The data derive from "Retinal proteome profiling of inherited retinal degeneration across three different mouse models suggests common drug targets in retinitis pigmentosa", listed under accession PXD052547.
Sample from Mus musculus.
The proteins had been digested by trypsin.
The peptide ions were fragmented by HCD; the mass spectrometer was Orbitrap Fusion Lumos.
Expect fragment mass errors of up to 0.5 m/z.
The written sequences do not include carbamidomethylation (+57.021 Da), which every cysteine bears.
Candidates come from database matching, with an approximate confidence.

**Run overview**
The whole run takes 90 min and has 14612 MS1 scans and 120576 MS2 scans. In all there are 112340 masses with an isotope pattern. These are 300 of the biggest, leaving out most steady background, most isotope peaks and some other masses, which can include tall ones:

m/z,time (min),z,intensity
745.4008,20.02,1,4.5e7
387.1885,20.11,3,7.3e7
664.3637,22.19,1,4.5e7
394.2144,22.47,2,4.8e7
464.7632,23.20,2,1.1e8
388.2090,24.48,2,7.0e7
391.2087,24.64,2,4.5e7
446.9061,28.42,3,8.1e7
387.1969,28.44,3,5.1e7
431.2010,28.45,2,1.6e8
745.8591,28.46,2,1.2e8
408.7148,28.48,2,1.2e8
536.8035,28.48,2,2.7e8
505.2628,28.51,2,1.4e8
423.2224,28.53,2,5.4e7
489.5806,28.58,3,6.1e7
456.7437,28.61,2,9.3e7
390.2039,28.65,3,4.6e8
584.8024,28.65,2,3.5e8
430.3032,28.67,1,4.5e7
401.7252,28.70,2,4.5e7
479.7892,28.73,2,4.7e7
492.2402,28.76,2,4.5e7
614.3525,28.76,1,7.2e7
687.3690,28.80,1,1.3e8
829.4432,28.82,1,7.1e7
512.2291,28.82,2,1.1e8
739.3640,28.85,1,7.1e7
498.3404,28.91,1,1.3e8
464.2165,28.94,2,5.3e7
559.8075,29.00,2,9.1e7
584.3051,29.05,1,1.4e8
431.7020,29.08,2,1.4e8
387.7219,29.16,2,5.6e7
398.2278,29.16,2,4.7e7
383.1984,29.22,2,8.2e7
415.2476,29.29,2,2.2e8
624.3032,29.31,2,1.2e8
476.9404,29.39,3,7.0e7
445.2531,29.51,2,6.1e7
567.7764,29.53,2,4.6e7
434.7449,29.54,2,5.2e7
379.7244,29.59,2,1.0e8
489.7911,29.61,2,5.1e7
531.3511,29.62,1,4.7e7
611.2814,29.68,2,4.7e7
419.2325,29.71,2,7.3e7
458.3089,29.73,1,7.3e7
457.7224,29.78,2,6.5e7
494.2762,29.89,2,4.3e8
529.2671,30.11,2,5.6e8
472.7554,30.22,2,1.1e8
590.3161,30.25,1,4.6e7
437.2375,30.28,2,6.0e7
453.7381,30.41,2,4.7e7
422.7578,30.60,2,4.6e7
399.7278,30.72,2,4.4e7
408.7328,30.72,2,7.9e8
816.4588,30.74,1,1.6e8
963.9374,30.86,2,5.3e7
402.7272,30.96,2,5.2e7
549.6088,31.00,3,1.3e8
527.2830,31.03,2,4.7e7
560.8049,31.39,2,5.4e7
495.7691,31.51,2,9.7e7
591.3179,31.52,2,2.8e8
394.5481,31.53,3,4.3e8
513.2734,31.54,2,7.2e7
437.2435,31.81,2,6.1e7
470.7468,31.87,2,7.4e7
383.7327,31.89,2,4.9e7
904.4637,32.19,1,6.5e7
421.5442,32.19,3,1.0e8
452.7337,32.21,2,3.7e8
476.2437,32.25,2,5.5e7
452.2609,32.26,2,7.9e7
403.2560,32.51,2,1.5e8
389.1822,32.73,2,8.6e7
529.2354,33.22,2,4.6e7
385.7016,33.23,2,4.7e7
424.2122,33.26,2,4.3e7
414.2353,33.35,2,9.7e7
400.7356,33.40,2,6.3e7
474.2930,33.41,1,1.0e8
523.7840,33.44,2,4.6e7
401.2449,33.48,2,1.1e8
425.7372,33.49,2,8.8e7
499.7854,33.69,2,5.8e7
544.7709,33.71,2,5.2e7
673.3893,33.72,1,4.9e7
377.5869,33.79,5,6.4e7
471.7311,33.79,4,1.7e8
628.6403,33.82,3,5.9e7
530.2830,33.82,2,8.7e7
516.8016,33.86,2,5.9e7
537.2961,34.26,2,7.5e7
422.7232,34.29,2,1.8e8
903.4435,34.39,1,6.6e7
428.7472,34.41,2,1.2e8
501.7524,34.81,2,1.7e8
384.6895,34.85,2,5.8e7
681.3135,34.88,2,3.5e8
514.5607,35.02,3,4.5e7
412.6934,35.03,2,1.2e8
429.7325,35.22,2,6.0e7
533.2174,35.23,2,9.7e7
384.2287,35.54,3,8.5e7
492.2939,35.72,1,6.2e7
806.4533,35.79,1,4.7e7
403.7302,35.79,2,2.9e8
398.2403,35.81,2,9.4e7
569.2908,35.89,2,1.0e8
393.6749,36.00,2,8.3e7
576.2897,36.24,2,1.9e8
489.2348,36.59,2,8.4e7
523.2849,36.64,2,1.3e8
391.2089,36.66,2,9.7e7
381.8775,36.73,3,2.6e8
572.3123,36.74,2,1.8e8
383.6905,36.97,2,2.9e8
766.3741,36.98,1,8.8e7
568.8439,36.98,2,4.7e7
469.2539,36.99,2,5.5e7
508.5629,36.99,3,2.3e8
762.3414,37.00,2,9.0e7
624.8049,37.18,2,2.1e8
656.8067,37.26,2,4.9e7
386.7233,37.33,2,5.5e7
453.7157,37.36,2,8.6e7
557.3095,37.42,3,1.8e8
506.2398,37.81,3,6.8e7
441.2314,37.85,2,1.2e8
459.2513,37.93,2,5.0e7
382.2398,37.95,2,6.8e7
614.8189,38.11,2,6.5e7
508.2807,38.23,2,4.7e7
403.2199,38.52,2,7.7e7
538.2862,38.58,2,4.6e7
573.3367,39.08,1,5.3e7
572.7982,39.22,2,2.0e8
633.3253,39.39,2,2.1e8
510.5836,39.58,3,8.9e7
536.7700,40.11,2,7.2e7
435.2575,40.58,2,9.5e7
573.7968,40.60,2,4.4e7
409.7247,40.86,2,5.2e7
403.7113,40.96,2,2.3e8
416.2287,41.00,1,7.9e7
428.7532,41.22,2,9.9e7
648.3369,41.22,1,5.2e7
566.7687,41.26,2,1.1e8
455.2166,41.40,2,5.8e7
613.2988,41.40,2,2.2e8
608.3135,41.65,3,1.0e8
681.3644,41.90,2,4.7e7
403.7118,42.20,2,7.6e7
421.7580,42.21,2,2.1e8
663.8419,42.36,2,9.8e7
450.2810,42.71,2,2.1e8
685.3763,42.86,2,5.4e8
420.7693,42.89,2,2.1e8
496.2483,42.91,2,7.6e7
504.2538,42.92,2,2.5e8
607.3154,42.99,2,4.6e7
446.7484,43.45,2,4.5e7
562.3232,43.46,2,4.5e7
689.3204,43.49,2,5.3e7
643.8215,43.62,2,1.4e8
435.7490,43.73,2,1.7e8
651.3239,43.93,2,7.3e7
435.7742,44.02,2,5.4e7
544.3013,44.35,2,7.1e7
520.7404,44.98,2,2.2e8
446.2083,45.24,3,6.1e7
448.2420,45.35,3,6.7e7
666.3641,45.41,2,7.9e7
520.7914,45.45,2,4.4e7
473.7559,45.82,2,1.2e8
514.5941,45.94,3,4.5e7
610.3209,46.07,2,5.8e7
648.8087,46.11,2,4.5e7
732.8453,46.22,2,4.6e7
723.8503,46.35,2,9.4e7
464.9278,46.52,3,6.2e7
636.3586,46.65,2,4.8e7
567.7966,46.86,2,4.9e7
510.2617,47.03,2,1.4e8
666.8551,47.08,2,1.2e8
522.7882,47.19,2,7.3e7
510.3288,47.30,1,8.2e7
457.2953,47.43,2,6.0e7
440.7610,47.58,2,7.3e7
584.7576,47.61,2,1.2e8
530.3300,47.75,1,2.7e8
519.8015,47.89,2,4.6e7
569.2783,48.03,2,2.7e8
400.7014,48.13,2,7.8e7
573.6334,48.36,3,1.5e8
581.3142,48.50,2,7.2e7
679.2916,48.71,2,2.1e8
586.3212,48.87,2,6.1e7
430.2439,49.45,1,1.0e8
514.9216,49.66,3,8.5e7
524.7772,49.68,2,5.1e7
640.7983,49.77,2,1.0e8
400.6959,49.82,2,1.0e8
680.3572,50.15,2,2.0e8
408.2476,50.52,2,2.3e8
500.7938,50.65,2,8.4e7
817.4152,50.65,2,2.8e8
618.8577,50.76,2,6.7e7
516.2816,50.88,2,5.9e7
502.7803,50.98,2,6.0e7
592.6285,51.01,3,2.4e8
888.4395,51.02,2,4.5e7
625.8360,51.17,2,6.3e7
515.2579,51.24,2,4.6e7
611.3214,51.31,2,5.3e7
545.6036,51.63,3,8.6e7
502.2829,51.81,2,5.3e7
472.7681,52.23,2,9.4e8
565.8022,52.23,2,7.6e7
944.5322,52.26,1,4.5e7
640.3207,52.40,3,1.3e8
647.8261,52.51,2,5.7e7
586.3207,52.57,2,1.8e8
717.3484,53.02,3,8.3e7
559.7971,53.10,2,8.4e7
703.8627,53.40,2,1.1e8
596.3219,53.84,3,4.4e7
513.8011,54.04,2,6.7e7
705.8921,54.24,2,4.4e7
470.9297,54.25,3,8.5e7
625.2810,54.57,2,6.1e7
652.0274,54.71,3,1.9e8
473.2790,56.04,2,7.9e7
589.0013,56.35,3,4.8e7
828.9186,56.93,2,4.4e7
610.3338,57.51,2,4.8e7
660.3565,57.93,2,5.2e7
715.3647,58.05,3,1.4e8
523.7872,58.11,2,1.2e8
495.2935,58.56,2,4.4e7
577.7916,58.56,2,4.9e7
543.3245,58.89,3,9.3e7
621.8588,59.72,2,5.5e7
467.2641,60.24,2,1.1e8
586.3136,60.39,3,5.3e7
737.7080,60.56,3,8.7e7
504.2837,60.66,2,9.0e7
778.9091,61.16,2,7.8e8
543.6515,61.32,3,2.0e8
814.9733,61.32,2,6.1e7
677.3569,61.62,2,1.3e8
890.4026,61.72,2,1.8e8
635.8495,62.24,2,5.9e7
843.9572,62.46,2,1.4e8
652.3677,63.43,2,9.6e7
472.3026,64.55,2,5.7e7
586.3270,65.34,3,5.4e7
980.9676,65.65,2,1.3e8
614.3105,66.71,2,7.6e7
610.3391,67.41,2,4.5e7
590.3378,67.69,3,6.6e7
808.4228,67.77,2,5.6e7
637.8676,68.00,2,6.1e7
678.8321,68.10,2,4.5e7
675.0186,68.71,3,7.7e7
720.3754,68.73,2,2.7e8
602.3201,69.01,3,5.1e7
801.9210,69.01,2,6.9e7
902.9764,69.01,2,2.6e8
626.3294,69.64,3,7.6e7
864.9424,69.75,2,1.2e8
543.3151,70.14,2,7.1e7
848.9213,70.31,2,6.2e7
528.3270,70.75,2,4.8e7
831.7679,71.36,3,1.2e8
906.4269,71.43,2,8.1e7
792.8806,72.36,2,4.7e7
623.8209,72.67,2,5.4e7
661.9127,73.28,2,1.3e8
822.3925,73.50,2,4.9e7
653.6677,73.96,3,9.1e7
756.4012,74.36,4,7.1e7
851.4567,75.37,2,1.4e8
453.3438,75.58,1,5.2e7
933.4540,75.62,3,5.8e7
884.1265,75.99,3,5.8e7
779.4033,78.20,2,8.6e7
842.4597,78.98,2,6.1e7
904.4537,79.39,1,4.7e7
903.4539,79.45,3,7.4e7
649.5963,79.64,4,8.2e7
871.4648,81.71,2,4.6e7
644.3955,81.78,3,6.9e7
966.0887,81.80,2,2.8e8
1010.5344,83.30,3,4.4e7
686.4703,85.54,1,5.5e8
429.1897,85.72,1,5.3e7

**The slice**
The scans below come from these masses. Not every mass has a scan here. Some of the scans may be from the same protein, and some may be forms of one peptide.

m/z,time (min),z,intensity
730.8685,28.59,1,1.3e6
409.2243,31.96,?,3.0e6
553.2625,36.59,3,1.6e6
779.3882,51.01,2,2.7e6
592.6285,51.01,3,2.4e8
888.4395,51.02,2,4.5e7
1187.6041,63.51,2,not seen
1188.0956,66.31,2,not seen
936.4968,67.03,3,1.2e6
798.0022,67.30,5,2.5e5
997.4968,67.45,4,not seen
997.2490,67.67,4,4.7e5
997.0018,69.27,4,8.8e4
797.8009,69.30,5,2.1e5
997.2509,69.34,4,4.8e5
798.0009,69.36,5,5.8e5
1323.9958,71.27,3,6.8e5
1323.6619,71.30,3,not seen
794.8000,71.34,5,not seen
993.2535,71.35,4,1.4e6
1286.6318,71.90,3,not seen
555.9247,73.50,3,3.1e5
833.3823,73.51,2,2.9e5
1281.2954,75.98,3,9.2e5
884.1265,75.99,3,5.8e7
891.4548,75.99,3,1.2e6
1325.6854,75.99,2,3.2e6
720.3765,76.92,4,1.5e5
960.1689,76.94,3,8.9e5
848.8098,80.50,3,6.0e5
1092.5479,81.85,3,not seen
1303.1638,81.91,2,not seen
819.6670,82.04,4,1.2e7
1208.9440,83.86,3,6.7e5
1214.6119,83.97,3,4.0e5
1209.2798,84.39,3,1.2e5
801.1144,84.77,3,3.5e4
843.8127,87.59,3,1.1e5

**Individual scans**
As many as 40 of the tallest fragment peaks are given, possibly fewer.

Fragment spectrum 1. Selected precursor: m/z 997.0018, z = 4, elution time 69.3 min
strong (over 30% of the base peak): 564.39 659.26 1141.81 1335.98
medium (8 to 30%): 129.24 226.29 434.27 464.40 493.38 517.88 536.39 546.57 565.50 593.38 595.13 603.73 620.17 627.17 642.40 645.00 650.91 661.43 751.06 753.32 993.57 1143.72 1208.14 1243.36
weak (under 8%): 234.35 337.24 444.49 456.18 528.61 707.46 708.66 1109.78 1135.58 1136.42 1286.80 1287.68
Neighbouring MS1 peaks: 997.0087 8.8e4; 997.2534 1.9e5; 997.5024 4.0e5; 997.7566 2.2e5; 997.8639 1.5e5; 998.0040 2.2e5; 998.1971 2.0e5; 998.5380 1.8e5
Plausible peptides: {"KVQHAPPEM[Oxidation]GPQPSAEASWQFFMSDKPLNLSVSLSK": "85%"}
Protein: S-arrestin (Sag, P20443)
Fragment annotation:
ion	m/z
y1-H2O	129.24
y2	234.35
y4	434.27
b8^2	444.49
b4	493.38
b9^2	517.88
a5	536.39
b10^2	546.57
b5	564.39
b5+i	565.50
y11^2	593.38
b11^2	595.13
y12^2	650.91
b12^2	659.26
b6	661.43
b13^2	707.46
b14^2	751.06
y22^2	1243.36
y23^2	1286.80

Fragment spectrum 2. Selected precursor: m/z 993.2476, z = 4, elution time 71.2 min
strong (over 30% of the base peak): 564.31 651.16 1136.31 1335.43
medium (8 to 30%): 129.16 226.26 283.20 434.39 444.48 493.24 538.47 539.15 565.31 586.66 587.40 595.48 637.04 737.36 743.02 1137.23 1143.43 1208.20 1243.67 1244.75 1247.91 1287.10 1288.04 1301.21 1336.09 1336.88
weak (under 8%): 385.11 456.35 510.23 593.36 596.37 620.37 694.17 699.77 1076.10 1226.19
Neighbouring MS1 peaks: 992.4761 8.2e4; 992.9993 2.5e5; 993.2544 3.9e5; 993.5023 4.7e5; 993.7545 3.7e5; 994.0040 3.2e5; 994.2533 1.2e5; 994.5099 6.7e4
Plausible peptides: {"KVQHAPPEMGPQPSAEASWQFFMSDKPLNLSVSLSK isolated at M+1": "40%", "KVQHAPPEMGPQPSAEASWQ[Deamidated]FFMSDKPLNLSVSLSK": "20%", "KVQHAPPEMGPQPSAEASWQFFMSDKPLN[Deamidated]LSVSLSK": "10%", "KVQ[Deamidated]HAPPEMGPQPSAEASWQFFMSDKPLNLSVSLSK": "5%"}
Protein: S-arrestin (Sag, P20443), if the peptide is right
Fragment annotation (best match):
ion	m/z
y1-H2O	129.16
y4	434.39
b8^2	444.48
b4	493.24
b9^2	510.23
b10^2	538.47
b5	564.31
b5+i	565.31
y11^2	593.36
y6	620.37
b12^2 or y12^2	651.16
b13^2	699.77
b14^2	743.02
y31^3	1136.31
y20^2	1143.43
b22^2	1226.19
y23^2	1287.10
y24^2 or b24^2	1335.43

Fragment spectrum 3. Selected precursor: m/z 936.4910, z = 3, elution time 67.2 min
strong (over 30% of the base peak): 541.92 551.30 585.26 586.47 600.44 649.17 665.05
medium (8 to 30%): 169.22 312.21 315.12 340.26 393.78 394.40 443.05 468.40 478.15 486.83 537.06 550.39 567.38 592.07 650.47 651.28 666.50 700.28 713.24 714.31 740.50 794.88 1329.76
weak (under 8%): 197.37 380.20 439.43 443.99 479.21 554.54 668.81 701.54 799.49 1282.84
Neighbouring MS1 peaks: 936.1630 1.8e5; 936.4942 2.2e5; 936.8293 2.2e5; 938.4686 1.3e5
Plausible peptides: {"RDYVDHVSQVEPVDGVVLVDPELVK isolated at M+1": "50%", "RDYVDHVSQ[Deamidated]VEPVDGVVLVDPELVK": "35%"}
Protein: S-arrestin (Sag, P20443)
Fragment annotation (best match):
ion	m/z
b6^2	393.78
b7^2	443.05
b8^2	486.83
y5-H2O	567.38
y5	585.26
b10^2	600.44
b5	649.17
b11^2	665.05
y6	700.28
b12^2	713.24
y7	799.49
y12	1282.84

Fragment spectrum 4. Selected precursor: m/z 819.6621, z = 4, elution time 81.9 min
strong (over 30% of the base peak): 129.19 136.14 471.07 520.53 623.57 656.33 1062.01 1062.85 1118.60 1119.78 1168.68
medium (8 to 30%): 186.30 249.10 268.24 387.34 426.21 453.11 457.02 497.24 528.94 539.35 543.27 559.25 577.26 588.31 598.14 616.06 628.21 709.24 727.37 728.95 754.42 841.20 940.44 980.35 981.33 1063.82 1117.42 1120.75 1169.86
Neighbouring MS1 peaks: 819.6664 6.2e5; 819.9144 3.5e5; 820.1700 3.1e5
Plausible peptides: {"VSVEQIANVVLYSSDYYVKPVASEETQEK isolated at M+1": "70%", "VSVEQIAN[Deamidated]VVLYSSDYYVKPVASEETQEK": "10%"}
Protein: S-arrestin (Sag, P20443), if the peptide is right
Fragment annotation (best match):
ion	m/z
immonium Y	136.14
b5	543.27
y10^2	559.25
y11^2	623.57
b6	656.33
b7	727.37
y13^2	754.42
b9	940.44
y17^2	980.35
y18^2	1062.01
y10	1117.42
y19^2	1118.60

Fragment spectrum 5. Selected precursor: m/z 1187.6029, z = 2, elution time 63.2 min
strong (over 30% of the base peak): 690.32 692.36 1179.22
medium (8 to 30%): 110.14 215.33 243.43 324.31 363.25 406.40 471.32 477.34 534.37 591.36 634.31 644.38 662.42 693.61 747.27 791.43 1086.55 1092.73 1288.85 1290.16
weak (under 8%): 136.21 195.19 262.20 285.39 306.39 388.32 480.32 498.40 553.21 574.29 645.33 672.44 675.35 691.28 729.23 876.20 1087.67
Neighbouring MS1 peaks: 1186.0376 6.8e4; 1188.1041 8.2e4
Plausible peptides: {"EIYFHGEPIPVTVTVTNNTDK": "99%"}
Protein: S-arrestin (Sag, P20443)
Fragment annotation:
ion	m/z
immonium H	110.14
immonium Y	136.21
a2	215.33
b2	243.43
y2	262.20
y3	363.25
b3-H2O	388.32
b3	406.40
y4	477.34
b4	553.21
y5-NH3	574.29
y5	591.36
a5	662.42
b5-H2O	672.44
y6-NH3	675.35
b5	690.32
b5+i	691.28
y6	692.36
b6-H2O	729.23
b6	747.27
y7	791.43
b7	876.20
b9	1086.55
b9+i	1087.67
y10	1092.73
y12	1288.85

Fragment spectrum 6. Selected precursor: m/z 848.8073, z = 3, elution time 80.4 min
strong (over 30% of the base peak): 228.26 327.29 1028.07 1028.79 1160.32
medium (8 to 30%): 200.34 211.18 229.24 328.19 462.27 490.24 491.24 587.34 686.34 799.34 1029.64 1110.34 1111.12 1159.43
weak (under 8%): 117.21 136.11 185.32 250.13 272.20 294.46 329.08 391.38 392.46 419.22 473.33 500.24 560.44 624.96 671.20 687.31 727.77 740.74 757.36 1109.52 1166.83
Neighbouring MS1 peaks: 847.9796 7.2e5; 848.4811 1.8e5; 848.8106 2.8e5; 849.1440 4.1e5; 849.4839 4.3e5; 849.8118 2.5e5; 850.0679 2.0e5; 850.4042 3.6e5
Plausible peptides: {"VQVYPPVGAM[Oxidation]SVLTQLQESLLKK": "60%"}
Protein: S-arrestin (Sag, P20443), if the peptide is right
Fragment annotation:
ion	m/z
immonium Y	136.11
a2	200.34
b2-NH3	211.18
b2	228.26
b3	327.29
a4	462.27
b4-NH3	473.33
b4	490.24
b5	587.34
y19^2	1028.07
y20^2	1109.52
y21^2	1159.43

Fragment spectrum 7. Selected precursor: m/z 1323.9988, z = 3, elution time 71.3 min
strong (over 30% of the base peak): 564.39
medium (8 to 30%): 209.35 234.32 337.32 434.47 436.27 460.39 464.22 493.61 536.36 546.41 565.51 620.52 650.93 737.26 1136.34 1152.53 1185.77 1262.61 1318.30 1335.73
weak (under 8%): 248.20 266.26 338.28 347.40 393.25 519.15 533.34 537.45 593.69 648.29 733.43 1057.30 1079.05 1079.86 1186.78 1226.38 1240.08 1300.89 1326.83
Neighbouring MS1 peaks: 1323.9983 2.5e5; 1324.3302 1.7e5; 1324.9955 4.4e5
Plausible peptides: {"KVQHAPPEMGPQPSAEASWQFFMSDKPLNLSVSLSK isolated at M+1": "85%"}
Protein: S-arrestin (Sag, P20443)
Fragment annotation:
ion	m/z
y2	234.32
y3	347.40
y4	434.47
b4	493.61
y5	533.34
b5-H2O	546.41
b5	564.39
b5+i	565.51
y11^2	593.69
y6	620.52
b12^2 or y12^2	650.93
b20^2	1079.05
y31^3	1136.34
b21^2	1152.53
y11	1185.77
y11+i	1186.78
b22^2	1226.38

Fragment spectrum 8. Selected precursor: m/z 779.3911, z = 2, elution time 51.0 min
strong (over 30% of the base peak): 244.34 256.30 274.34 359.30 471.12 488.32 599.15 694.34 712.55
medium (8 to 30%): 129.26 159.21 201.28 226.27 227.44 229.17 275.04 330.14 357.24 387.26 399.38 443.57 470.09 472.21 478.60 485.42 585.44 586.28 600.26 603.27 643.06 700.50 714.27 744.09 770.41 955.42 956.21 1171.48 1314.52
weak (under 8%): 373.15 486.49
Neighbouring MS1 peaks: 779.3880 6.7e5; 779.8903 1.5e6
Plausible peptides: {"ASDITDPEEDKIPK": "99%"}
Protein: S-arrestin (Sag, P20443)
Fragment annotation:
ion	m/z
y1-H2O	129.26
b2	159.21
y2-H2O	226.27
y2	244.34
b3-H2O	256.30
b3	274.34
y3	357.24
a4	359.30
b4	387.26
y8^2	478.60
y4	485.42
b5	488.32
b6-H2O	585.44
y10^2 or b6-NH3	586.28
b6	603.27
y11^2	643.06
b7 or y12^2	700.50
y13^2	744.09
precursor-H2O^2	770.41
y8	955.42
y10	1171.48
b12	1314.52

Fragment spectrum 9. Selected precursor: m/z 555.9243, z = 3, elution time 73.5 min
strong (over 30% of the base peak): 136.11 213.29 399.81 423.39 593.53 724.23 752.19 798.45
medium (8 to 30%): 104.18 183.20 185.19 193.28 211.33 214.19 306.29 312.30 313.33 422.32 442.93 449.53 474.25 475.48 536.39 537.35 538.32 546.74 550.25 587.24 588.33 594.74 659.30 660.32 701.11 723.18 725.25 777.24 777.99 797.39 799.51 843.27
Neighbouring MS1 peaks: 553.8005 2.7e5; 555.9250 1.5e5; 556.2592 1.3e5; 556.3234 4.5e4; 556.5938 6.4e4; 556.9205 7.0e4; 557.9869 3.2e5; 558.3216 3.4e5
Plausible peptides: {"YGQEDIDVMGLTFR plus a sodium ion in place of a proton (+21.982 Da), site not determined": "90%"}
Protein: S-arrestin (Sag, P20443)
Fragment annotation:
ion	m/z
immonium M	104.18
immonium Y	136.11
a2	193.28
b7^2	422.32
y3	423.39
y4	536.39
precursor-H2O^3	550.25
y5	593.53
y11^2	659.30
y13^2	752.19
b7	843.27

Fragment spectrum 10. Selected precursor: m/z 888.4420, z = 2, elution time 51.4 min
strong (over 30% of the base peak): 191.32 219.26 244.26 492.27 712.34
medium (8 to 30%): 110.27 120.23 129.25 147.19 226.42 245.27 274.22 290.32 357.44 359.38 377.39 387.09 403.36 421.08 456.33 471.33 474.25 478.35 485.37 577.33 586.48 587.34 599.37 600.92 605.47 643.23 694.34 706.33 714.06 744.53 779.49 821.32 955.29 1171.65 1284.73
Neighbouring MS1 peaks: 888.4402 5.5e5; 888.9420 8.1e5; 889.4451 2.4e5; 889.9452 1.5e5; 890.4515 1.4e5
Against scan 8, the neutral mass is about 218.10 Da heavier. The two peak together, so the shorter may have broken off the longer in the ion source. The peaks in common include that scan's y2, y3, y4, y8^2, y10 and y11^2. Moved by the same mass: that scan's b2 to 377.39 (b4 here), b3 to 492.27 (b5 here), b4 to 605.47 (b6 here), b5 to 706.33 (b7 here), b6 to 821.32 (b8 here).
Plausible peptides: {"AFASDITDPEEDKIPK": "99%"}
Protein: S-arrestin (Sag, P20443)
Fragment annotation:
ion	m/z
immonium F	120.23
y1-H2O	129.25
y1	147.19
a2	191.32
b2	219.26
y2	244.26
b3	290.32
y3	357.44
b4-H2O	359.38
b4	377.39
b5-H2O	474.25
y8^2	478.35
y4	485.37
b5	492.27
a6	577.33
y10^2	586.48
b6-H2O	587.34
b6	605.47
y11^2	643.23
b7	706.33
y6-NH3	712.34
y14^2	779.49
b8	821.32
y10	1171.65
y11	1284.73

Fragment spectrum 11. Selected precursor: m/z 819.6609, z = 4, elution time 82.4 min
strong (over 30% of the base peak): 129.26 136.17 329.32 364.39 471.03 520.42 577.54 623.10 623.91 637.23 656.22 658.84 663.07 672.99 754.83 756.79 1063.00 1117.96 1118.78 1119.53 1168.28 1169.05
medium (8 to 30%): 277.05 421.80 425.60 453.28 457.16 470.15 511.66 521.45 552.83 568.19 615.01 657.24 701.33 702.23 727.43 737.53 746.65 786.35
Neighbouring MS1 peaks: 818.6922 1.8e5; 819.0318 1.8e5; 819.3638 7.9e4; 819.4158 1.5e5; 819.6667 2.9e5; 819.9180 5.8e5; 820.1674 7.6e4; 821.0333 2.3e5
Plausible peptides: {"VSVEQIAN[Deamidated]VVLYSSDYYVKPVASEETQEK": "25%", "VSVEQ[Deamidated]IANVVLYSSDYYVKPVASEETQEK": "20%", "VSVEQIANVVLYSSDYYVKPVASEETQ[Deamidated]EK": "5%"}
Protein: S-arrestin (Sag, P20443), if the peptide is right
Fragment annotation (best match):
ion	m/z
y1-H2O	129.26
immonium Y	136.17
b8^2	421.80
y7^2	425.60
b6	656.22
y12^2	672.99
b7	727.43
y19^2	1118.78
y20^2	1168.28

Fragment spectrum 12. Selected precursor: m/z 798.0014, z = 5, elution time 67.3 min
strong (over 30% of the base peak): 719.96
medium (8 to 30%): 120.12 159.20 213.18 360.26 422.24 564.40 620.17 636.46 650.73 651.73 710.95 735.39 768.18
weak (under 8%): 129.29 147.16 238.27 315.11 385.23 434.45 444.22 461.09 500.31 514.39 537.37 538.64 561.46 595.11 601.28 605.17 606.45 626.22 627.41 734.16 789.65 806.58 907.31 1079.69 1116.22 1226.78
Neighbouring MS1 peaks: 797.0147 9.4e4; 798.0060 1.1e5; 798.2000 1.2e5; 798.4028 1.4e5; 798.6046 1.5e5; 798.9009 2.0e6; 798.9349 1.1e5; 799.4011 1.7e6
Plausible peptides: {"KVQHAPPEMGPQPSAEASWQFFM[Oxidation]SDKPLNLSVSLSK isolated at M+1": "60%", "KVQHAPPEMGPQPSAEASWQFFM[Oxidation]SDKPLN[Deamidated]LSVSLSK": "10%"}
Protein: S-arrestin (Sag, P20443), if the peptide is right
Fragment annotation (best match):
ion	m/z
immonium F	120.12
y1-H2O	129.29
y1	147.16
immonium W	159.20
y4	434.45
b8^2	444.22
b5	564.40
y6	620.17
b12^2 or y12^2	650.73
b20^3	719.96
y14^2 or y20^3	768.18

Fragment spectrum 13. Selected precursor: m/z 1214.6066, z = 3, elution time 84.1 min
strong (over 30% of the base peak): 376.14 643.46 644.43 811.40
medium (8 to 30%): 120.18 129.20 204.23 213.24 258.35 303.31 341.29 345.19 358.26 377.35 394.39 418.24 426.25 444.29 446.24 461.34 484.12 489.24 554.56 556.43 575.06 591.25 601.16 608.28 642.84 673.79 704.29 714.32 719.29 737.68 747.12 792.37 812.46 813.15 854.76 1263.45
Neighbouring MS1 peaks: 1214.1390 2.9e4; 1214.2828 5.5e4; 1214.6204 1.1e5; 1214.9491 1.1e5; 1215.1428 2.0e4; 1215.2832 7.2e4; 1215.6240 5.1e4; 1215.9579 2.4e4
Plausible peptides: {"KLGDNTYPFLLTFPDYLPCSVM[Oxidation]LQPAPQDVGK isolated at M+1": "45%", "KLGDNTYPFLLTFPDYLPCSVM[Oxidation]LQ[Deamidated]PAPQDVGK": "25%", "KLGDN[Deamidated]TYPFLLTFPDYLPCSVM[Oxidation]LQPAPQDVGK": "5%"}
Protein: S-arrestin (Sag, P20443), if the peptide is right
Fragment annotation (best match):
ion	m/z
immonium F	120.18
y1-H2O	129.20
y2	204.23
y3	303.31
y4	418.24
y6	643.46
y6+i	644.43
y7	714.32
b7	792.37
y8	811.40
y8+i	812.46

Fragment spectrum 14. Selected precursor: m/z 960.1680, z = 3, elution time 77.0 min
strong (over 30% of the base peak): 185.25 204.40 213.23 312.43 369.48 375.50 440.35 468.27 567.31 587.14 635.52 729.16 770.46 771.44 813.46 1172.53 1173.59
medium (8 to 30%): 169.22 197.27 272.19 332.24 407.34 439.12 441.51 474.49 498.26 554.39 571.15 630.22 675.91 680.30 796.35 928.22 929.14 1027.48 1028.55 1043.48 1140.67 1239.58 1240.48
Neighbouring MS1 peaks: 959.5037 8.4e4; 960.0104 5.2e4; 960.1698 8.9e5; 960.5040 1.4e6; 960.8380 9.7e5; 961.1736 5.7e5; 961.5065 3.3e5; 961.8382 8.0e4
Plausible peptides: {"DYVDHVSQVEPVDGVVLVDPELVK[Carbamyl]GK": "85%"}
Protein: S-arrestin (Sag, P20443)
Fragment annotation:
ion	m/z
y2	204.40
y3	375.50
y7^2	407.34
y4	474.49
y10^2	571.15
y5 or b10^2	587.14
b5	630.22
b11^2	635.52
b6	729.16
y7	813.46
y8	928.22
y9	1027.48
y9+i	1028.55
b9	1043.48
y10	1140.67
b10	1172.53
b10+i	1173.59
y11	1239.58
y11+i	1240.48

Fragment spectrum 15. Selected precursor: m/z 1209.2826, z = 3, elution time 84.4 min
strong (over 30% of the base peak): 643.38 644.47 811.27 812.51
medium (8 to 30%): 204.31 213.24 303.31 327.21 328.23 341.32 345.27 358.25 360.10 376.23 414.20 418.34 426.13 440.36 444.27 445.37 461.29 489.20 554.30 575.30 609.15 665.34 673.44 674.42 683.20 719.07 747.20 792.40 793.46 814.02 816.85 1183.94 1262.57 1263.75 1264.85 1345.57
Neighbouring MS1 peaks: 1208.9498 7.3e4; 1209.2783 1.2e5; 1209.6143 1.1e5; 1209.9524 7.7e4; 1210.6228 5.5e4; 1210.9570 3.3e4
Plausible peptides: {"KLGDNTYPFLLTFPDYLPCSVMLQPAPQDVGK isolated at M+1": "90%"}
Protein: S-arrestin (Sag, P20443)
Fragment annotation:
ion	m/z
y2	204.31
y3	303.31
b4	414.20
y4	418.34
b10^2	575.30
y6	643.38
y6+i	644.47
b7	792.40
b7+i	793.46
y8	811.27
y15^2	814.02
b11	1262.57

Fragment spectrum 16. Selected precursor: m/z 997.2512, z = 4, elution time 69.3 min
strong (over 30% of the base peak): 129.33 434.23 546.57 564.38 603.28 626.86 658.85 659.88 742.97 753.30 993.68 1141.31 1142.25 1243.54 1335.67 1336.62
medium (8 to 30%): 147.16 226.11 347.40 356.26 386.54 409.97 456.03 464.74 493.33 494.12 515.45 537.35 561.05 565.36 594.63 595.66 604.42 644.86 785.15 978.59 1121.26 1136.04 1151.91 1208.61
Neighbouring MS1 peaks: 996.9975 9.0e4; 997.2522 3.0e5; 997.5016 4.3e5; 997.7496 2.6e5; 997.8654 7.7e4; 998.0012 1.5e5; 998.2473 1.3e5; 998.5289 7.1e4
Plausible peptides: {"KVQHAPPEM[Oxidation]GPQPSAEASWQFFMSDKPLNLSVSLSK isolated at M+1": "65%", "KVQHAPPEM[Oxidation]GPQPSAEASWQFFMSDKPLN[Deamidated]LSVSLSK": "10%", "KVQHAPPEM[Oxidation]GPQPSAEASWQ[Deamidated]FFMSDKPLNLSVSLSK": "10%"}
Protein: S-arrestin (Sag, P20443)
Fragment annotation (best match):
ion	m/z
y1	147.16
y3	347.40
b3	356.26
y4	434.23
b4	493.33
y5-H2O	515.45
b10^2	546.57
b5	564.38
b5+i	565.36
b11^2	594.63
b12^2	658.85
y31^3	1141.31
b31^3 or b21-H2O^2	1151.91
y22^2	1243.54

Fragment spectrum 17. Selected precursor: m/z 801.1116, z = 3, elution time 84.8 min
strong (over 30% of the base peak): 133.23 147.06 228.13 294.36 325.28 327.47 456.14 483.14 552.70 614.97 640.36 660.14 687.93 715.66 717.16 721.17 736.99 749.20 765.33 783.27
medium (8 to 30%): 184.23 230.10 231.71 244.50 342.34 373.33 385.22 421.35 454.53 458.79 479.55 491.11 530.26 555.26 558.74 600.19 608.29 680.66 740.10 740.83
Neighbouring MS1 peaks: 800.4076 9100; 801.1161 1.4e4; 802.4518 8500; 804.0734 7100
Plausible peptides: none found

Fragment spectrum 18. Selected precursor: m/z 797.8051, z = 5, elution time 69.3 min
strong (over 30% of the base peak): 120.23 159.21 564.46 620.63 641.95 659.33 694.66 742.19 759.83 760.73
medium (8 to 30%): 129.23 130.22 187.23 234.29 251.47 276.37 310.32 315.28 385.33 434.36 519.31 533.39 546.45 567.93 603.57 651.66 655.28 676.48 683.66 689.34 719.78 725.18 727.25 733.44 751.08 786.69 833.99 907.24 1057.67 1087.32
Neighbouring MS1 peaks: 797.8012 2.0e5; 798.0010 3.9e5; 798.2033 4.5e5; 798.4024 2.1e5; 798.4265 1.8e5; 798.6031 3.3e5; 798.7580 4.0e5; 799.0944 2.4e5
The same neutral mass as scan 1, at another charge and at about the same time. Recurring here: that scan's b5, b14^2, y2 and y4.
Plausible peptides: {"KVQHAPPEM[Oxidation]GPQPSAEASWQFFMSDKPLNLSVSLSK": "90%"}
Protein: S-arrestin (Sag, P20443)
Fragment annotation:
ion	m/z
immonium F	120.23
y1-H2O	129.23
immonium W	159.21
y2	234.29
y4	434.36
y5	533.39
b5-H2O or b10^2	546.45
b5	564.46
b18^3 or y6	620.63
y13^2	694.66
b20^3	725.18
b14^2	751.08
b15^2	786.69
y16^2	907.24
y10	1057.67
b20^2	1087.32

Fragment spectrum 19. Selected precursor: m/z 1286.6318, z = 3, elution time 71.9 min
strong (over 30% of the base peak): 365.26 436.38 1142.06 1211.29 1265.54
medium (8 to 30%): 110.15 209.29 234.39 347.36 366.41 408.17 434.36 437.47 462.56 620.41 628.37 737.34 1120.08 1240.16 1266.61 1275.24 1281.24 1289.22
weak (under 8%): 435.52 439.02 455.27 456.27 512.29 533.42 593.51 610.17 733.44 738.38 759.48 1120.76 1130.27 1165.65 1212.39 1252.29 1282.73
Plausible peptides: {"VQHAPPEM[Oxidation]GPQPSAEASWQFFMSDKPLNLSVSLSK isolated at M+1": "45%", "VQHAPPEMGPQPSAEASWQFFM[Oxidation]SDKPLNLSVSLSK isolated at M+1": "40%"}
Protein: S-arrestin (Sag, P20443)
Fragment annotation (best match):
ion	m/z
immonium H	110.15
y2	234.39
y3	347.36
b3	365.26
b3+i	366.41
y4	434.36
y4+i	435.52
b4	436.38
b4+i	437.47
y11^2	593.51
y6	620.41
b7	759.48
b31^3	1142.06

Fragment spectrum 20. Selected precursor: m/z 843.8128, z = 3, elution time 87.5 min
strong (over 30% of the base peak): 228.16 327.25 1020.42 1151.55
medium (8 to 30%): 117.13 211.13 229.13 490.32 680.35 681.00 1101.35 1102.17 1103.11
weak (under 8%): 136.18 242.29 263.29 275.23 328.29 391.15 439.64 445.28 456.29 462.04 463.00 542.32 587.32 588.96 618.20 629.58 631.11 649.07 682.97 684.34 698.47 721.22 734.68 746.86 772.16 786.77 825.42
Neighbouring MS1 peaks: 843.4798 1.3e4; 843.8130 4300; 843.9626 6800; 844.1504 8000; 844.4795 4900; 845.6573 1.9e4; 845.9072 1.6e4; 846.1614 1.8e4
Plausible peptides: {"VQVYPPVGAMSVLTQLQESLLKK isolated at M+1": "55%", "VQVYPPVGAMSVLTQ[Deamidated]LQESLLKK": "15%", "VQVYPPVGAMSVLTQLQ[Deamidated]ESLLKK": "15%"}
Protein: S-arrestin (Sag, P20443)
Fragment annotation (best match):
ion	m/z
immonium Y	136.18
b2-NH3	211.13
b2	228.16
y2	275.23
b3	327.25
b4	490.32
b5	587.32
y19^3	680.35
b6	684.34
y19^2	1020.42
y20^2	1101.35
y21^2	1151.55

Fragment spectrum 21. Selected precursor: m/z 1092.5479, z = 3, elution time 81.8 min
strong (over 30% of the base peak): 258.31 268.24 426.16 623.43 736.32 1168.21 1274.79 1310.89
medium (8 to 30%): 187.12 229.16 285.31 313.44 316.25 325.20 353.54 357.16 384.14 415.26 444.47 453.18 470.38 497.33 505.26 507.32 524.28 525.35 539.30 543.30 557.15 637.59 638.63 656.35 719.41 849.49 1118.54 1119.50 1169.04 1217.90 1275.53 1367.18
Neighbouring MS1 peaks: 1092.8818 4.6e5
Plausible peptides: {"VSVEQIAN[Deamidated]VVLYSSDYYVKPVASEETQEK": "60%", "VSVEQIANVVLYSSDYYVKPVASEETQ[Deamidated]EK": "10%"}
Protein: S-arrestin (Sag, P20443), if the peptide is right
Fragment annotation (best match):
ion	m/z
b2	187.12
a3	258.31
b3-H2O	268.24
b4	415.26
y7^2	426.16
y4	505.26
b5	543.30
y11^2	623.43
b6	656.35
y19^2	1118.54
y20^2	1168.21
y21^2	1217.90
y22^2	1274.79
y23^2	1310.89
y24^2	1367.18

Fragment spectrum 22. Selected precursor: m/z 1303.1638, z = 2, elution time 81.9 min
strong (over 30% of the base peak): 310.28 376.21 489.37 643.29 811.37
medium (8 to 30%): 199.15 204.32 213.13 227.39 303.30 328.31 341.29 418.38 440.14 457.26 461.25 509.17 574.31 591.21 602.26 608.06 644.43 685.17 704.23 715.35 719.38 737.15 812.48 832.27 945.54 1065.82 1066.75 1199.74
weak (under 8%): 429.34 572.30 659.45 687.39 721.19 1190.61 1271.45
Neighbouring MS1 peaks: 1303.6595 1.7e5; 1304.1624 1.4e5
Plausible peptides: {"LLTFPDYLPCSVM[Oxidation]LQPAPQDVGK": "99%"}
Protein: S-arrestin (Sag, P20443)
Fragment annotation:
ion	m/z
a2	199.15
y2	204.32
b2	227.39
y3	303.30
b3-H2O	310.28
b3	328.31
y4	418.38
b4-H2O	457.26
b5	572.30
y6	643.29
y6+i	644.43
a6	659.45
b6	687.39
y8	811.37
y8+i	812.48
b8-H2O	945.54
y11	1199.74

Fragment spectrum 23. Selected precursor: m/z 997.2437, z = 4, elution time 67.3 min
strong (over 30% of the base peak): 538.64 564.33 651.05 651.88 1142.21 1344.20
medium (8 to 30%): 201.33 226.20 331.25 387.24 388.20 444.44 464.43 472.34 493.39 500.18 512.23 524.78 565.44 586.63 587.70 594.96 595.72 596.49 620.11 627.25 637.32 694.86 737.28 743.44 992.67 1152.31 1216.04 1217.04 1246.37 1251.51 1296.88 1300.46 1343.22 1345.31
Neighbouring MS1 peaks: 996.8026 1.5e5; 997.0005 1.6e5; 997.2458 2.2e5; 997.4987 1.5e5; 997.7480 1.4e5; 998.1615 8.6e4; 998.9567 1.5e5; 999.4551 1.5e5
Plausible peptides: {"KVQHAPPEMGPQPSAEASWQFFM[Oxidation]SDKPLN[Deamidated]LSVSLSK": "40%", "KVQHAPPEMGPQ[Deamidated]PSAEASWQFFM[Oxidation]SDKPLNLSVSLSK": "15%", "KVQHAPPEMGPQPSAEASWQFFM[Oxidation]SDKPLNLSVSLSK isolated at M+1": "5%", "KVQHAPPEMGPQPSAEASWQ[Deamidated]FFM[Oxidation]SDKPLNLSVSLSK": "5%"}
Protein: S-arrestin (Sag, P20443), if the peptide is right
Fragment annotation (best match):
ion	m/z
b6^2	331.25
b8^2	444.44
b4	493.39
b10^2	538.64
b5	564.33
b5+i	565.44
b12^2	651.05
y13^2	694.86
y21^2	1216.04
b12	1300.46
b24^2	1343.22

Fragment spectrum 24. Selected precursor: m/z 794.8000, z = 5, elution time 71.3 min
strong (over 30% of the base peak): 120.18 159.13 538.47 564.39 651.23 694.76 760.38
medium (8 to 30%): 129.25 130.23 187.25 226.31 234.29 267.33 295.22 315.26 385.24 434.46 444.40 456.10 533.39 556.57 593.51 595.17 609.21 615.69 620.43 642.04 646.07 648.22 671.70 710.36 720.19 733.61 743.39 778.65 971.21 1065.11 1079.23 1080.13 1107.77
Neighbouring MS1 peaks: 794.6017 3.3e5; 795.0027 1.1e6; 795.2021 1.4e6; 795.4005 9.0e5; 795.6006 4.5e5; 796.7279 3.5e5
Plausible peptides: {"KVQHAPPEMGPQPSAEASWQFFMSDKPLNLSVSLSK isolated at M+1": "40%", "KVQHAPPEMGPQPSAEASWQFFMSDKPLN[Deamidated]LSVSLSK": "30%", "KVQHAPPEMGPQ[Deamidated]PSAEASWQFFMSDKPLNLSVSLSK": "10%"}
Protein: S-arrestin (Sag, P20443)
Fragment annotation (best match):
ion	m/z
immonium F	120.18
y1-H2O	129.25
immonium W	159.13
y2	234.29
y5^2	267.33
y4	434.46
b8^2	444.40
y5	533.39
b10^2	538.47
b5	564.39
y11^2	593.51
y6	620.43
b12^2 or y12^2	651.23
y13^2	694.76
y7	733.61
y14^2	760.38
b15^2	778.65
y17^2	971.21
b20^2	1079.23
y19^2	1107.77

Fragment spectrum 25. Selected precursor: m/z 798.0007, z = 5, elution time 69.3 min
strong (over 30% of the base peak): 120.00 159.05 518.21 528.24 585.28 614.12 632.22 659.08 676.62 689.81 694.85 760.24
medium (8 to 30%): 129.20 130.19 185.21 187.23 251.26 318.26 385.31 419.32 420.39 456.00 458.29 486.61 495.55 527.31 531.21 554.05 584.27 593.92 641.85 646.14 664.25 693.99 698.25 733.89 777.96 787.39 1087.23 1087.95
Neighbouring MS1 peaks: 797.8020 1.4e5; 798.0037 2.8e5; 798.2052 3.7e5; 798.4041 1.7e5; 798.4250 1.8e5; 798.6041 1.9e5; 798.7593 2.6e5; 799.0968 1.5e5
Plausible peptides: not identified

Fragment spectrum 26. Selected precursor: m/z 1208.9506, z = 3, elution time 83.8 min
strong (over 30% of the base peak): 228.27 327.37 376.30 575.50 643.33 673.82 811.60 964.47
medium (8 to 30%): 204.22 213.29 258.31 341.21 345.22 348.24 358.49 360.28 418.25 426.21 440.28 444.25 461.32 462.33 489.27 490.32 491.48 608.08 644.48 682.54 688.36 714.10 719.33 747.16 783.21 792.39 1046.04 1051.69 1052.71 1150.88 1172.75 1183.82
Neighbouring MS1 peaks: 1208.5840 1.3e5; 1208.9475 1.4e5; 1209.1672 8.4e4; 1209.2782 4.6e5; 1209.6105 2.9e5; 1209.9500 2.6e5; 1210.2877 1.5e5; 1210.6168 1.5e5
Against scan 22, the neutral mass is about 1019.52 Da heavier. The peaks in common include that scan's y2, y4, y6 and y8.
Plausible peptides: {"KLGDNTYPFLLTFPDYLPCSVMLQPAPQDVGK": "90%"}
Protein: S-arrestin (Sag, P20443)
Fragment annotation:
ion	m/z
y2	204.22
y4	418.25
b10^2	575.50
y6	643.33
y6+i	644.48
b12^2	682.54
b7	792.39
y8	811.60
y11	1183.82

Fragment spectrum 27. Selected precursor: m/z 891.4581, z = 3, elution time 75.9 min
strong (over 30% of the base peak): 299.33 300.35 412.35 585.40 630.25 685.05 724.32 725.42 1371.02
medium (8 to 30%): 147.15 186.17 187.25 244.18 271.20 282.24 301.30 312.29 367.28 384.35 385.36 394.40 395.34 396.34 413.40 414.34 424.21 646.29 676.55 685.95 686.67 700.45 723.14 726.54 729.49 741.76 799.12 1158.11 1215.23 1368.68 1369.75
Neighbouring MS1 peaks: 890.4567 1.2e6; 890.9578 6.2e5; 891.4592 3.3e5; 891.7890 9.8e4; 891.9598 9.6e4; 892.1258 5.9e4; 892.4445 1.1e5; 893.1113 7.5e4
Plausible peptides: {"DYVDHVSQVEPVDGVVLVDPELVK with a sodium ion in place of a proton (+21.982 Da) (unlocalised)": "40%"}
Protein: S-arrestin (Sag, P20443), if the peptide is right
Fragment annotation:
ion	m/z
y1	147.15
y5	585.40
b5	630.25
b12^2	685.05
y6	700.45
b6	729.49
y22^3	799.12
b12	1368.68

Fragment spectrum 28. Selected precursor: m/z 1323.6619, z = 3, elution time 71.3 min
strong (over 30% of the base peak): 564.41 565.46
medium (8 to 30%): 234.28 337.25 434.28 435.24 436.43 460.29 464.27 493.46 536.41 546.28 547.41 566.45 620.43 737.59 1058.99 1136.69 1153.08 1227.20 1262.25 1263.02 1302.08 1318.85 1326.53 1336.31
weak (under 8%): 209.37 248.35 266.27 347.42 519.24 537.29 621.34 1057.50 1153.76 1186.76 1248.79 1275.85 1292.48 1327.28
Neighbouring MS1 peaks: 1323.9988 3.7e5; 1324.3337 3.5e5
Compared with scan 1, the neutral mass is about 16.01 Da lighter. The peaks in common include that scan's b4, b5, y2 and y4.
Plausible peptides: {"KVQHAPPEMGPQPSAEASWQFFMSDKPLNLSVSLSK": "60%"}
Protein: S-arrestin (Sag, P20443), if the peptide is right
Fragment annotation:
ion	m/z
y2	234.28
y3	347.42
y4	434.28
y4+i	435.24
b4	493.46
a5	536.41
b5	564.41
b5+i	565.46
y6	620.43

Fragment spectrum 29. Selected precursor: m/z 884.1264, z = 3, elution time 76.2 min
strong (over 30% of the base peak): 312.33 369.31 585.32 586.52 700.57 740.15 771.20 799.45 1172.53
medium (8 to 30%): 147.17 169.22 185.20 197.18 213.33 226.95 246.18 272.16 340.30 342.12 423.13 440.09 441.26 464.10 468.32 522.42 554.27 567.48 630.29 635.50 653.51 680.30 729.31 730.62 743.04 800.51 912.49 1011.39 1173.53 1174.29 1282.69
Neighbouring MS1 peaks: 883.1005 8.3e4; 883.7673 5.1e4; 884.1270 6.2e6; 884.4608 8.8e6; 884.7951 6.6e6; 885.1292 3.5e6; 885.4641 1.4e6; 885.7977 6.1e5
Compared with scan 14, the neutral mass is about 228.12 Da lighter. The peaks in common include scan 14's b5, b6, b10 and b11^2. Shifted by that mass: that scan's y3 to 147.17 (y1 here), y4 to 246.18 (y2 here), y7 to 585.32 (y5 here), y8 to 700.57 (y6 here), y9 to 799.45 (y7 here).
Plausible peptides: {"DYVDHVSQVEPVDGVVLVDPELVK": "99%"}
Protein: S-arrestin (Sag, P20443)
Fragment annotation:
ion	m/z
y1	147.17
y2	246.18
b9^2	522.42
y5	585.32
b5	630.29
b11^2	635.50
y6	700.57
b6	729.31
y14^2	740.15
b14^2	771.20
y7	799.45
y7+i	800.51
y8	912.49
y19^2 or y9	1011.39
b10	1172.53
b10+i	1173.53
y12	1282.69

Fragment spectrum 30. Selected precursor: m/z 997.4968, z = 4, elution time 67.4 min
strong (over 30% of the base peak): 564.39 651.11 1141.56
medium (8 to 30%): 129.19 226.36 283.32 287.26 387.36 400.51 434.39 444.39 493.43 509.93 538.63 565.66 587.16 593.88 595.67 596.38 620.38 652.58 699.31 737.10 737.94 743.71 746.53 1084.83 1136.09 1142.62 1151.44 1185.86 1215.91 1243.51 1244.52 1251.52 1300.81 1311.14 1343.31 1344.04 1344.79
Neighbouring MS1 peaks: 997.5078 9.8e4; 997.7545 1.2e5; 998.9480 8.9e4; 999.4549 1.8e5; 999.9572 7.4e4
Plausible peptides: {"KVQHAPPEMGPQPSAEASWQFFM[Oxidation]SDKPLNLSVSLSK isolated at M+2": "40%", "KVQHAPPEMGPQPSAEASWQFFM[Oxidation]SDKPLN[Deamidated]LSVSLSK isolated at M+1": "40%", "KVQHAPPEMGPQPSAEASWQ[Deamidated]FFM[Oxidation]SDKPLNLSVSLSK isolated at M+1": "10%"}
Protein: S-arrestin (Sag, P20443)
Fragment annotation (best match):
ion	m/z
y1-H2O	129.19
y4	434.39
b8^2	444.39
b4	493.43
b9^2	509.93
b10^2	538.63
b5	564.39
b11^2	587.16
y6	620.38
b12^2 or y12^2	651.11
b13^2	699.31
y31^3	1141.56
y20^2	1151.44
y11	1185.86
y21^2	1215.91
y22^2 or b34^3	1251.52
y12 or b12	1300.81
b24^2 or y24^2	1343.31

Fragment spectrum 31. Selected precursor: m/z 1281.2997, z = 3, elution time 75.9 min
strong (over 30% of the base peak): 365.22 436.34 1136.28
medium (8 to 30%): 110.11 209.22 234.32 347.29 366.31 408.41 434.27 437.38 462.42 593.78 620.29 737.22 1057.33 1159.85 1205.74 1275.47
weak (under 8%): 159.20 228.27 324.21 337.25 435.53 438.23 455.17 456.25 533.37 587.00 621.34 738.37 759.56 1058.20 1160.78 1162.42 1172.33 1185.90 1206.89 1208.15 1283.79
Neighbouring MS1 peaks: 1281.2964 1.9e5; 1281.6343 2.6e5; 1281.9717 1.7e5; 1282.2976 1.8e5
Plausible peptides: {"VQHAPPEMGPQPSAEASWQFFMSDKPLNLSVSLSK isolated at M+1": "80%"}
Protein: S-arrestin (Sag, P20443), if the peptide is right
Fragment annotation:
ion	m/z
immonium H	110.11
immonium W	159.20
b2	228.27
y2	234.32
a3	337.25
y3	347.29
b3	365.22
b3+i	366.31
a4	408.41
y4	434.27
b4	436.34
b4+i	437.38
b11^2	587.00
y11^2	593.78
y6	620.29
y6+i	621.34
b7	759.56
y31^3	1136.28
y32^3 or b32-H2O^3	1159.85
b21^2	1162.42
y11	1185.90
y33^3	1205.74
y12-NH3	1283.79

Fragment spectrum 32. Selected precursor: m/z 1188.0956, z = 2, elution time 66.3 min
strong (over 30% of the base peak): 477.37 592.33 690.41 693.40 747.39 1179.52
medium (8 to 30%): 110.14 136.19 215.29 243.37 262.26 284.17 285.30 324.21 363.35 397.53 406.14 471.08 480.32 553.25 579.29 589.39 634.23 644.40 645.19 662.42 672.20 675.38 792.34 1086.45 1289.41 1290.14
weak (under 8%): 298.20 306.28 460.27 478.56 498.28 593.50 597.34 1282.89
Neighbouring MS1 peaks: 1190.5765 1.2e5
Relative to scan 5, the neutral mass is about 0.99 Da heavier. Recurring here: scan 5's b3, b4, b5, b6, b9, y2, y3 and y4.
Plausible peptides: {"EIYFHGEPIPVTVTVTN[Deamidated]NTDK": "80%", "EIYFHGEPIPVTVTVTNN[Deamidated]TDK": "15%"}
Protein: S-arrestin (Sag, P20443)
Fragment annotation (best match):
ion	m/z
immonium H	110.14
immonium Y	136.19
a2	215.29
b2	243.37
y2	262.26
y3	363.35
b3	406.14
y4-NH3	460.27
y4	477.37
y4+i	478.56
b4	553.25
y5	592.33
y5+i	593.50
a5	662.42
b5-H2O	672.20
y6-H2O	675.38
b5	690.41
y6	693.40
b6	747.39
y7	792.34
b9	1086.45
precursor-H2O^2	1179.52
b11	1282.89

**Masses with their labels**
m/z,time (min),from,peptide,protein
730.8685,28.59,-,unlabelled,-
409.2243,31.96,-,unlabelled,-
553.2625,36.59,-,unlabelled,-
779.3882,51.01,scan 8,ASDITDPEEDKIPK,Sag
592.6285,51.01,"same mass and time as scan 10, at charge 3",AFASDITDPEEDKIPK,Sag
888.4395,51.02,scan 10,AFASDITDPEEDKIPK,Sag
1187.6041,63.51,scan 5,EIYFHGEPIPVTVTVTNNTDK,Sag
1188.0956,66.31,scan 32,EIYFHGEPIPVTVTVTN[Deamidated]NTDK (site uncertain),Sag
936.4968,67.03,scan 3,RDYVDHVSQVEPVDGVVLVDPELVK isolated at M+1 (uncertain),Sag
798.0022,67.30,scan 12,KVQHAPPEMGPQPSAEASWQFFM[Oxidation]SDKPLNLSVSLSK isolated at M+1 (uncertain),"Sag, if the peptide is right"
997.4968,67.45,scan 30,KVQHAPPEMGPQPSAEASWQFFM[Oxidation]SDKPLNLSVSLSK isolated at M+2 (uncertain),Sag
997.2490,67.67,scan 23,KVQHAPPEMGPQPSAEASWQFFM[Oxidation]SDKPLN[Deamidated]LSVSLSK (only a guess),"Sag, if the peptide is right"
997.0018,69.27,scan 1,KVQHAPPEM[Oxidation]GPQPSAEASWQFFMSDKPLNLSVSLSK,Sag
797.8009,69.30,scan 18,KVQHAPPEM[Oxidation]GPQPSAEASWQFFMSDKPLNLSVSLSK,Sag
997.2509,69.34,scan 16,KVQHAPPEM[Oxidation]GPQPSAEASWQFFMSDKPLNLSVSLSK isolated at M+1 (modification uncertain),Sag
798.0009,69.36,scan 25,unlabelled,-
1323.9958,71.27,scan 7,KVQHAPPEMGPQPSAEASWQFFMSDKPLNLSVSLSK isolated at M+1,Sag
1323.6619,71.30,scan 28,KVQHAPPEMGPQPSAEASWQFFMSDKPLNLSVSLSK (uncertain),"Sag, if the peptide is right"
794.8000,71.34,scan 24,KVQHAPPEMGPQPSAEASWQFFMSDKPLNLSVSLSK isolated at M+1 (modification uncertain),Sag
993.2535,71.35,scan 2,KVQHAPPEMGPQPSAEASWQFFMSDKPLNLSVSLSK isolated at M+1 (only a guess),"Sag, if the peptide is right"
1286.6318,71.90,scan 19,VQHAPPEM[Oxidation]GPQPSAEASWQFFMSDKPLNLSVSLSK isolated at M+1 (site uncertain),Sag
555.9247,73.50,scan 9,YGQEDIDVMGLTFR + a sodium ion in place of a proton (+21.982 Da) (site open),Sag
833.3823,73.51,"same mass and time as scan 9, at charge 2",YGQEDIDVMGLTFR with a sodium ion in place of a proton (+21.982 Da) (unlocalised),Sag
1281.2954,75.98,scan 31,VQHAPPEMGPQPSAEASWQFFMSDKPLNLSVSLSK isolated at M+1 (uncertain),"Sag, if the peptide is right"
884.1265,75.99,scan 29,DYVDHVSQVEPVDGVVLVDPELVK,Sag
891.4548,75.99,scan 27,"DYVDHVSQVEPVDGVVLVDPELVK, carrying a sodium ion in place of a proton (+21.982 Da) at an undetermined site (only a guess)","Sag, if the peptide is right"
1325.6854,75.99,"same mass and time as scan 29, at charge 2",DYVDHVSQVEPVDGVVLVDPELVK,Sag
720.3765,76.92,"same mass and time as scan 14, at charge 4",DYVDHVSQVEPVDGVVLVDPELVK[Carbamyl]GK,Sag
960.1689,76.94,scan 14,DYVDHVSQVEPVDGVVLVDPELVK[Carbamyl]GK,Sag
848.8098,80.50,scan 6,VQVYPPVGAM[Oxidation]SVLTQLQESLLKK (uncertain),"Sag, if the peptide is right"
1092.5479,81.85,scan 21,VSVEQIAN[Deamidated]VVLYSSDYYVKPVASEETQEK (uncertain),"Sag, if the peptide is right"
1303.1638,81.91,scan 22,LLTFPDYLPCSVM[Oxidation]LQPAPQDVGK,Sag
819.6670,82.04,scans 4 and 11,VSVEQIANVVLYSSDYYVKPVASEETQEK isolated at M+1 (uncertain),"Sag, if the peptide is right"
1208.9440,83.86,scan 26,KLGDNTYPFLLTFPDYLPCSVMLQPAPQDVGK,Sag
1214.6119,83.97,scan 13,KLGDNTYPFLLTFPDYLPCSVM[Oxidation]LQPAPQDVGK isolated at M+1 (only a guess),"Sag, if the peptide is right"
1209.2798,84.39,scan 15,KLGDNTYPFLLTFPDYLPCSVMLQPAPQDVGK isolated at M+1,Sag
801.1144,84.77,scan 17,unlabelled,-
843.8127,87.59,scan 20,VQVYPPVGAMSVLTQLQESLLKK isolated at M+1 (modification uncertain),Sag

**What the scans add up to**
- Scans 1, 3, 5, 7, 8, 9, 10, 14, 15, 16, 18, 19, 20, 22, 24, 26, 29, 30 and 32: 12 peptides of S-arrestin (Sag, P20443). These scans cover residues 30-56, 68-81, 89-142, 152-167 and 177-233 of its 403 residues. Scans 2, 4, 6, 11, 12, 13, 21, 23, 27, 28 and 31 may belong here too.